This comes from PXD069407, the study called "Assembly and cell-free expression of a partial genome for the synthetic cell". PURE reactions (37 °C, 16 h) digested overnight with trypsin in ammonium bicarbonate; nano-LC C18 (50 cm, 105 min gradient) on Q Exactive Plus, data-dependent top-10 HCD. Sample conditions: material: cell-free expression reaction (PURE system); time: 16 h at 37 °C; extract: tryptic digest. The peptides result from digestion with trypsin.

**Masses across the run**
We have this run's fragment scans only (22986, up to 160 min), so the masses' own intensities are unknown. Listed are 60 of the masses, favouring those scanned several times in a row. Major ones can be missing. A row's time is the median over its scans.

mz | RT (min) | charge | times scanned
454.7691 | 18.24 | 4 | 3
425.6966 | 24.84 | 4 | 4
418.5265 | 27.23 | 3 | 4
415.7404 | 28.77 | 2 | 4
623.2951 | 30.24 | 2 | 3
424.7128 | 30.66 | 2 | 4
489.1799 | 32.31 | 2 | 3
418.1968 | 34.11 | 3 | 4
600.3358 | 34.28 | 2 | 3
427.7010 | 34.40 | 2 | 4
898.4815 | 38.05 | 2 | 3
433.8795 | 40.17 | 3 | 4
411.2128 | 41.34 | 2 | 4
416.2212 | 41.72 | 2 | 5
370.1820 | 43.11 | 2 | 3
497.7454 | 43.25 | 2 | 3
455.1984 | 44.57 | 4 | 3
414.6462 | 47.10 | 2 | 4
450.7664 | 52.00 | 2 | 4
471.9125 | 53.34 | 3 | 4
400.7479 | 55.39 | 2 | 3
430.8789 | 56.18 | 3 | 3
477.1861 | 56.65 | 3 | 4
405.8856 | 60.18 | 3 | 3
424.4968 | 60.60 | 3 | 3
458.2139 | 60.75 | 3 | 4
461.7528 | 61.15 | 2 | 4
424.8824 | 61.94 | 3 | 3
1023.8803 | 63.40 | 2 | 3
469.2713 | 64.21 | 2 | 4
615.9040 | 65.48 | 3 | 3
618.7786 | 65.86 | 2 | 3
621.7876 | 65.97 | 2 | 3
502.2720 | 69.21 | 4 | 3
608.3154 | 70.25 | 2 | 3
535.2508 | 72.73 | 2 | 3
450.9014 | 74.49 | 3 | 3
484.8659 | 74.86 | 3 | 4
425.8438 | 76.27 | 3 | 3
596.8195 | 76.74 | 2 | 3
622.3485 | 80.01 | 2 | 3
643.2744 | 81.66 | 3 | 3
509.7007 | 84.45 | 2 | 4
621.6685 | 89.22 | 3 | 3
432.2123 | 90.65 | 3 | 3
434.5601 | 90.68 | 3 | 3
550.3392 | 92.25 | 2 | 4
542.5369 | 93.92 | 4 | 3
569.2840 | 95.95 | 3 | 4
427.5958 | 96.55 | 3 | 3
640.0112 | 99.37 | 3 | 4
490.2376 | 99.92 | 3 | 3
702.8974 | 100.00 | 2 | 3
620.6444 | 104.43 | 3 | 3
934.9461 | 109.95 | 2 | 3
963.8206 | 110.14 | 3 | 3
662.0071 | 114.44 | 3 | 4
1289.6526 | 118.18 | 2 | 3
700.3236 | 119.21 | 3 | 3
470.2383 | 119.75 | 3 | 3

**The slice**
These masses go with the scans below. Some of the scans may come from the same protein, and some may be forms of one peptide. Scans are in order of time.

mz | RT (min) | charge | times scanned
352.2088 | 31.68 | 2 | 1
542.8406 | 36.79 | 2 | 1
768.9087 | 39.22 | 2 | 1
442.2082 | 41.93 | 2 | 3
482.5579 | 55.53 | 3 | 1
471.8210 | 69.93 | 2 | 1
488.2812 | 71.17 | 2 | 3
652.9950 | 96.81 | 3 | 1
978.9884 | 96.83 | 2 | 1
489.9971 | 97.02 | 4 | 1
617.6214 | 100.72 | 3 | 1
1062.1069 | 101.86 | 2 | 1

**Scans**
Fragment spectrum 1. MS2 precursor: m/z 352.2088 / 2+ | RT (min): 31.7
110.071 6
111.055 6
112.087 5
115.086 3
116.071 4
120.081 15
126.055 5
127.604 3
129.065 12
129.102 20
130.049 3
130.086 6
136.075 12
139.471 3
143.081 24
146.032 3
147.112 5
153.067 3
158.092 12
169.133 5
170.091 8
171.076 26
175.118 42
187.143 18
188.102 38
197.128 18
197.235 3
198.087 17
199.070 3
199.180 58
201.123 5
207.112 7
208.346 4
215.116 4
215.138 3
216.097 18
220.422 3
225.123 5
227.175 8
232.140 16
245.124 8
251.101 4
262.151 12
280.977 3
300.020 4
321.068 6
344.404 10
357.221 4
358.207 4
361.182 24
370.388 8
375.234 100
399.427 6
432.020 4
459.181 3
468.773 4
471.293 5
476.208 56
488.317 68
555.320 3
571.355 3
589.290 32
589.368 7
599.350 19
Putative peptide: GGTLLSR [99%]
Annotation:
112.087	imm R-NH3
158.092	y1-NH3
175.118	y1
188.102	a3
198.087	b3-H2O
216.097	b3
245.124	y2-NH3
262.151	y2
357.221	y3-H2O
358.207	y3-NH3
375.234	y3
471.293	y4-NH3
488.317	y4
571.355	y5-H2O
589.368	y5

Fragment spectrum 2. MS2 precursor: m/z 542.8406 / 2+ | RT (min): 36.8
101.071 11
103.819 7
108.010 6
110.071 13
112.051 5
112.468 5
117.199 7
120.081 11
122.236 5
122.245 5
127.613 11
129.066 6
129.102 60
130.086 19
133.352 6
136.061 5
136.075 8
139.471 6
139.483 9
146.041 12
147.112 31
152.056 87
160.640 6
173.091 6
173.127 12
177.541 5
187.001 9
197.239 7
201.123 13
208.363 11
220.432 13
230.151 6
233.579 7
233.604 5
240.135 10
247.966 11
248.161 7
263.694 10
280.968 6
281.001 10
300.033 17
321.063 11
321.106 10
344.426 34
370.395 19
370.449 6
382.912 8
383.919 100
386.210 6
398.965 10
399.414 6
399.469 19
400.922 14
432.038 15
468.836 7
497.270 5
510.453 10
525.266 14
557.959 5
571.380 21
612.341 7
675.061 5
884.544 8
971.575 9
Putative peptide: ISGQKPLITK [99%]
Annotation:
101.071	imm Q
129.102	y1-H2O
130.086	y1-NH3
147.112	y1
173.127	a2
201.123	b2
230.151	a3
240.135	b3-H2O
248.161	y2
386.210	b4
497.270	b5-NH3
571.380	y5
884.544	y8
971.575	y9

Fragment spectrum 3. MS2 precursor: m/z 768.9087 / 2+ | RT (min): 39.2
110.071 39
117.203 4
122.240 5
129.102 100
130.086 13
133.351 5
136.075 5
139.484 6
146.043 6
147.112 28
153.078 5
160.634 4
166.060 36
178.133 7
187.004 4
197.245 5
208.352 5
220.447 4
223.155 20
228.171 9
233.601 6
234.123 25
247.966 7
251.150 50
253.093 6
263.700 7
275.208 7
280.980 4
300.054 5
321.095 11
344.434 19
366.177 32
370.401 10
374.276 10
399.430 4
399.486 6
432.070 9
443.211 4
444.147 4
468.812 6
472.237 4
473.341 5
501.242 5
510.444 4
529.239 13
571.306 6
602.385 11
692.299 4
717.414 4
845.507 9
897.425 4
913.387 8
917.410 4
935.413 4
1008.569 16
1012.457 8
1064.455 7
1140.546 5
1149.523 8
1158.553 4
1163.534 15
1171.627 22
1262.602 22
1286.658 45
Putative peptide: LHDYYKDEVVKK [99%]
Annotation:
110.071	imm H
129.102	y1-H2O
130.086	y1-NH3
136.075	imm Y
147.112	y1
223.155	a2
228.171	internal VK
251.150	b2
253.093	internal HD
275.208	y2
366.177	b3
374.276	y3
443.211	internal DEVV
472.237	internal KDEV
473.341	y4
501.242	a4
529.239	b4
602.385	y5
692.299	b5
717.414	y6
845.507	y7
917.410	b7-H2O
935.413	b7
1008.569	y8
1064.455	b8
1163.534	b9
1171.627	y9
1262.602	b10
1286.658	y10

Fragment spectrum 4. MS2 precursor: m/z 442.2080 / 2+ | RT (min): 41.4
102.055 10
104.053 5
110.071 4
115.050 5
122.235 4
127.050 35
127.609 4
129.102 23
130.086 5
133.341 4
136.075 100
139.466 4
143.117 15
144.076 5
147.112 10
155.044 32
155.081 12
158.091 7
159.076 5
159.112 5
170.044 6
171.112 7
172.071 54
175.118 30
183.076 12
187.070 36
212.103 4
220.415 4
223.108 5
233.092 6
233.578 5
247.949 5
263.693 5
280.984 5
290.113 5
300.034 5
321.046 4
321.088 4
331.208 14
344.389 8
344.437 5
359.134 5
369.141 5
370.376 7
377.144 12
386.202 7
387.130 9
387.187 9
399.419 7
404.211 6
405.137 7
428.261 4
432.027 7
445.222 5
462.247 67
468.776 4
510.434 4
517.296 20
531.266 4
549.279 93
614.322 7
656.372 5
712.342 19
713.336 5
Putative peptide: GNYSMGVR [99%]
Annotation:
104.053	imm M
136.075	imm Y
144.076	a2
155.044	b2-NH3
158.091	y1-NH3
172.071	b2
175.118	y1
331.208	y3
405.137	b4-NH3
445.222	y4-NH3
462.247	y4
531.266	y5-H2O
549.279	y5
712.342	y6

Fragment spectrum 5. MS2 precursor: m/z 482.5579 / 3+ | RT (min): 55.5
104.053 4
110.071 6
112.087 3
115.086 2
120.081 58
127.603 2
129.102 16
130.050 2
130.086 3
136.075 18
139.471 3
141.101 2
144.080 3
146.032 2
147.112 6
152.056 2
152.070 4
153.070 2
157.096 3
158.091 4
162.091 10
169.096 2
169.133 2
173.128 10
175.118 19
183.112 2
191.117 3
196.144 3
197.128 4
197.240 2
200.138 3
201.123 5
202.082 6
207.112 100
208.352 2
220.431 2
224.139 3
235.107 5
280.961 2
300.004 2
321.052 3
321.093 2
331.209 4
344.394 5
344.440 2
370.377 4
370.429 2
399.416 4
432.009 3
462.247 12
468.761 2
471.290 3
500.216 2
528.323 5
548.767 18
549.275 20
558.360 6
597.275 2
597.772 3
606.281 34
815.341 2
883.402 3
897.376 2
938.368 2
Compared with scan 4, this peptide measures about 562.25 Da heavier. Recurring here: that scan's y1, y3, y4 and y5.
Putative peptide: SFDGRGNYSMGVR [99%]
Annotation:
104.053	imm M
112.087	imm R-NH3
120.081	imm F
129.102	internal GV-CO
136.075	imm Y
157.096	internal GV
158.091	y1-NH3
175.118	y1
207.112	a2
235.107	b2
331.209	y3
462.247	y4
548.767	y10(2+)
549.275	y5
597.275	y11-H2O(2+)
597.772	y11-NH3(2+)
606.281	y11(2+)
883.402	y8
897.376	b8

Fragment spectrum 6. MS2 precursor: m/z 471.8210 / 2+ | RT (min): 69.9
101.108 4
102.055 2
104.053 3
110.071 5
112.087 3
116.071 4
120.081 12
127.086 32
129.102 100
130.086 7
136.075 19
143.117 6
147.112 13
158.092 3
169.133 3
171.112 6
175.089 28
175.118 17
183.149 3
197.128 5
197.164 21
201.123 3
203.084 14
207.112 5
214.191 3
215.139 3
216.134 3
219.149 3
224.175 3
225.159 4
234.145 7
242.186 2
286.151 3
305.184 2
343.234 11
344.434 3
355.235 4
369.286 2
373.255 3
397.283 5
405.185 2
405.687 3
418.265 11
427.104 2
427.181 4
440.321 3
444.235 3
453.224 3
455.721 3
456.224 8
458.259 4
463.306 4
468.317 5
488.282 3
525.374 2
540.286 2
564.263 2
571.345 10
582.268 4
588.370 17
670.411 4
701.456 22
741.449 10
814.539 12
Putative peptide: LGIALKSIK [90%]
Annotation:
101.108	imm K
129.102	y1-H2O
130.086	y1-NH3
143.117	a2
147.112	y1
171.112	b2
242.186	y2-H2O
355.235	b4
440.321	a5
463.306	precursor-NH3(2+)
468.317	b5
Likely also present: AMAVIDPVK (2+), giving b2 203.084, y3 343.234, y4 458.259, y5 571.345, y6 670.411, y7 741.449

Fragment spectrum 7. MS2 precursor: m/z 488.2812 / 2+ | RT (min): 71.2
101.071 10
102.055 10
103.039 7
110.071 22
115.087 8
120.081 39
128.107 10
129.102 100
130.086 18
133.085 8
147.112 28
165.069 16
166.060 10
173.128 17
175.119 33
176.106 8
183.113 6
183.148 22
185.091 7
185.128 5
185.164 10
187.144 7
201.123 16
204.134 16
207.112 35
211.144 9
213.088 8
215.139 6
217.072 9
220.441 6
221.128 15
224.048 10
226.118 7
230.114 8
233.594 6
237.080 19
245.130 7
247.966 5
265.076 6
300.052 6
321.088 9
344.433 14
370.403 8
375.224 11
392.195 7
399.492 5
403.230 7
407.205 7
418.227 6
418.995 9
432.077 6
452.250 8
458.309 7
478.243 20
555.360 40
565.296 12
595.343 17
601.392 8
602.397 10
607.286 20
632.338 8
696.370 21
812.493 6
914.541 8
Putative peptide: no peptide assigned

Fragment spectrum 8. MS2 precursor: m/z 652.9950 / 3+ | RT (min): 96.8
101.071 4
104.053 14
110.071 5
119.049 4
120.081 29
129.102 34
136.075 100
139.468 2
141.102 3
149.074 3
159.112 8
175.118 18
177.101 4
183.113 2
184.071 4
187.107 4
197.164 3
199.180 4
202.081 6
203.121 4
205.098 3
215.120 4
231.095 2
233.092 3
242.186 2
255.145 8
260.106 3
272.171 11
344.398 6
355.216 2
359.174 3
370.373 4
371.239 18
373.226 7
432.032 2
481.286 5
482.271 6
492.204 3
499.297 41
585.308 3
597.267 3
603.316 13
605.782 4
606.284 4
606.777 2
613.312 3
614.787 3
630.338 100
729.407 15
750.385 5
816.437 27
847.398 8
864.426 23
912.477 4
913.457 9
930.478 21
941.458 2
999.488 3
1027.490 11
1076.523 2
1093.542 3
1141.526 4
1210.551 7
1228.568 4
Putative peptide: KLMTEFNYNSVMQVPR [99%]
Annotation:
101.071	imm Q
104.053	imm M
120.081	imm F
136.075	imm Y
159.112	internal SV-CO
175.118	y1
184.071	internal NS-H2O
187.107	internal SV
202.081	internal NS
231.095	internal TE
242.186	b2
255.145	y2-NH3
260.106	internal MQ
272.171	y2
355.216	b3-H2O
359.174	internal VMQ
371.239	y3
373.226	b3
481.286	y4-H2O
482.271	y4-NH3
492.204	internal TEFN
499.297	y4
585.308	b5-H2O
603.316	b5
605.782	b10-H2O(2+)
606.284	b10-H2O(2+) M+1
613.312	y5-NH3
614.787	b10(2+)
630.338	y5
729.407	y6
750.385	b6
816.437	y7
847.398	b7-NH3
864.426	b7
912.477	y8-H2O
913.457	y8-NH3
930.478	y8
999.488	a8
1027.490	b8
1076.523	y9-NH3
1093.542	y9
1141.526	b9
1210.551	b10-H2O
1228.568	b10

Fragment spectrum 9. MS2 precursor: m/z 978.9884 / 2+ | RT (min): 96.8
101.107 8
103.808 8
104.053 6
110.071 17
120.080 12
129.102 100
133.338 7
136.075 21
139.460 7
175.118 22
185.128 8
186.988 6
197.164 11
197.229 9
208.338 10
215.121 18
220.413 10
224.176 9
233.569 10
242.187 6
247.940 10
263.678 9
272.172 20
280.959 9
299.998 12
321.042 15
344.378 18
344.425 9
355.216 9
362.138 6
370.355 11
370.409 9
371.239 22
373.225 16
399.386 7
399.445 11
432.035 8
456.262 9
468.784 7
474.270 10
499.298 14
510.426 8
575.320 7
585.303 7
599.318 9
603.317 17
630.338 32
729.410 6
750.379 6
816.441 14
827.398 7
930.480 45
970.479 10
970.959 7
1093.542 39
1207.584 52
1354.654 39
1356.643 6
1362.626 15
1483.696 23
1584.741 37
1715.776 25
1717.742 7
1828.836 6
Same neutral mass as scan 8, in a different charge state and at about the same time. Recurring here: that scan's y2, y3, y4, y5, y6, y7, y8 and y9.
Putative peptide: KLMTEFNYNSVMQVPR [99%]
Annotation:
101.107	a1
104.053	imm M
120.080	imm F
136.075	imm Y
175.118	y1
224.176	b2-H2O
242.187	b2
272.172	y2
355.216	b3-H2O
362.138	internal MTE
371.239	y3
373.225	b3
456.262	b4-H2O
474.270	b4
499.298	y4
575.320	a5
585.303	b5-H2O
603.317	b5
630.338	y5
729.410	y6
750.379	b6
816.441	y7
930.480	y8
970.479	precursor-NH3(2+)
1093.542	y9
1207.584	y10
1354.654	y11
1483.696	y12
1584.741	y13
1715.776	y14

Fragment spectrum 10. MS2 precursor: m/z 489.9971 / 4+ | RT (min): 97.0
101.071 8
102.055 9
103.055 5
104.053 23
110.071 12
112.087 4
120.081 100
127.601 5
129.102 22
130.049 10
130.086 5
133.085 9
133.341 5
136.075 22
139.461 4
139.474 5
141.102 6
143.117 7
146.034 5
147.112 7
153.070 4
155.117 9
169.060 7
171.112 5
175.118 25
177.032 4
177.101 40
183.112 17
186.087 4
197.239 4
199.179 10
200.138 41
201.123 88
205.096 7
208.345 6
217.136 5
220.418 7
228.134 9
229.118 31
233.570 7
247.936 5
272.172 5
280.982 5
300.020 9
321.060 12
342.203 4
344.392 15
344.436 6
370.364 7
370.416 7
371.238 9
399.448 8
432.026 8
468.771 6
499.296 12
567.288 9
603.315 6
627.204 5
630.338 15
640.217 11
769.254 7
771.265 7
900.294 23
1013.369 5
Same neutral mass as scan 9, at another charge and at about the same time. Shared peaks include that scan's b5, y1, y2, y3, y4 and y5.
Putative peptide: KLMTEFNYNSVMQVPR [90%]
Annotation:
101.071	imm Q
102.055	imm E
104.053	imm M
112.087	imm R-NH3
120.081	imm F
136.075	imm Y
175.118	y1
272.172	y2
371.238	y3
499.296	y4
603.315	b5
630.338	y5

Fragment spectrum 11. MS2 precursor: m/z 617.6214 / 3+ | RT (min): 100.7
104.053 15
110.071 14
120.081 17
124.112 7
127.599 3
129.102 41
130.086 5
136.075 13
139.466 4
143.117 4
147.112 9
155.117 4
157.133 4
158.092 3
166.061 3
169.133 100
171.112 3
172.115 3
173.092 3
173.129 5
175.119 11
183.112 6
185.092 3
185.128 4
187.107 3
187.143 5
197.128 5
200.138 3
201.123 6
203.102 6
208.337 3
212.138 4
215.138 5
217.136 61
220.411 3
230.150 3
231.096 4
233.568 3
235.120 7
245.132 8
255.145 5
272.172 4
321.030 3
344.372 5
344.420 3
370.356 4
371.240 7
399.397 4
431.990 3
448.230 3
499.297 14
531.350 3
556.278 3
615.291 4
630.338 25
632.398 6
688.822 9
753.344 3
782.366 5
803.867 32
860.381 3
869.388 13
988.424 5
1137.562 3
Putative peptide: not identified

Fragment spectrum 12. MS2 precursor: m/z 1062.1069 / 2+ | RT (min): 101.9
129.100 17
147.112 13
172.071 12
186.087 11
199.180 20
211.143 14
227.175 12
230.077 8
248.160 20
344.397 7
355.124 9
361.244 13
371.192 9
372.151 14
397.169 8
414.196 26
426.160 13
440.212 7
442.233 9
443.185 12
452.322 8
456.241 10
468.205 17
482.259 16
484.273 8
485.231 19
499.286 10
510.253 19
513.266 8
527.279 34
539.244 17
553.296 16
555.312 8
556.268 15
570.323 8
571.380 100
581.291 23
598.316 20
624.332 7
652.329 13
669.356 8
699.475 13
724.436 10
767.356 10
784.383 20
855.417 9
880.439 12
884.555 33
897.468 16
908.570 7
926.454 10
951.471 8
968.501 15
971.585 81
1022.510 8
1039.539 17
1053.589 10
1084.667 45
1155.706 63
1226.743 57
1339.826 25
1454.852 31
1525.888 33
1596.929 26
Relative to scan 2, the neutral mass is about 1038.53 Da heavier. Recurring here: scan 2's y1, y2, y5, y8 and y9.
Putative peptide: LLDNAAADLAAISGQKPLITK [99%]
Annotation:
147.112	y1
186.087	internal NA
199.180	a2
211.143	internal PL
227.175	b2
230.077	internal DN
248.160	y2
361.244	y3
371.192	internal AADL
372.151	internal DNAA
414.196	internal LDNA
452.322	internal KPLI
456.241	b4
499.286	a5
510.253	b5-NH3
527.279	b5
570.323	a6
571.380	y5
581.291	b6-NH3
598.316	b6
652.329	b7-NH3
669.356	b7
699.475	y6
767.356	b8-NH3
784.383	b8
880.439	b9-NH3
884.555	y8
897.468	b9
951.471	b10-NH3
968.501	b10
971.585	y9
1022.510	b11-NH3
1039.539	b11
1053.589	precursor-NH3(2+)
1084.667	y10
1155.706	y11
1226.743	y12
1339.826	y13
1454.852	y14
1525.888	y15
1596.929	y16

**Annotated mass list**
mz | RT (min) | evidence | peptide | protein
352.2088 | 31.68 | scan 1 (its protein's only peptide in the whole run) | GGTLLSR | phoQ (rests on one peptide)
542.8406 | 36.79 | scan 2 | ISGQKPLITK | rplE
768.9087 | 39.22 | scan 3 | LHDYYKDEVVKK | rplE
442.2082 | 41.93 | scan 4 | GNYSMGVR | rplE
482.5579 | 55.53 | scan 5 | SFDGRGNYSMGVR | rplE
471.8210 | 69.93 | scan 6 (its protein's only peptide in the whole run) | LGIALKSIK | sppA (rests on one peptide)
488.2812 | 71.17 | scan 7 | unknown | -
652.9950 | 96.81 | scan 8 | KLMTEFNYNSVMQVPR | rplE
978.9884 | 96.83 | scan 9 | KLMTEFNYNSVMQVPR | rplE
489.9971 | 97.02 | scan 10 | KLMTEFNYNSVMQVPR | rplE
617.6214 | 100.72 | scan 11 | unknown | -
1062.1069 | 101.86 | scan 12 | LLDNAAADLAAISGQKPLITK | rplE

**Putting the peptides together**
- Scans 2, 3, 4, 5, 8, 9, 10 and 12: 6 peptides of Large ribosomal subunit protein uL5 (rplE, P62401, Escherichia coli). These scans cover residues 4-30, 49-69 and 121-133 of its 179 residues.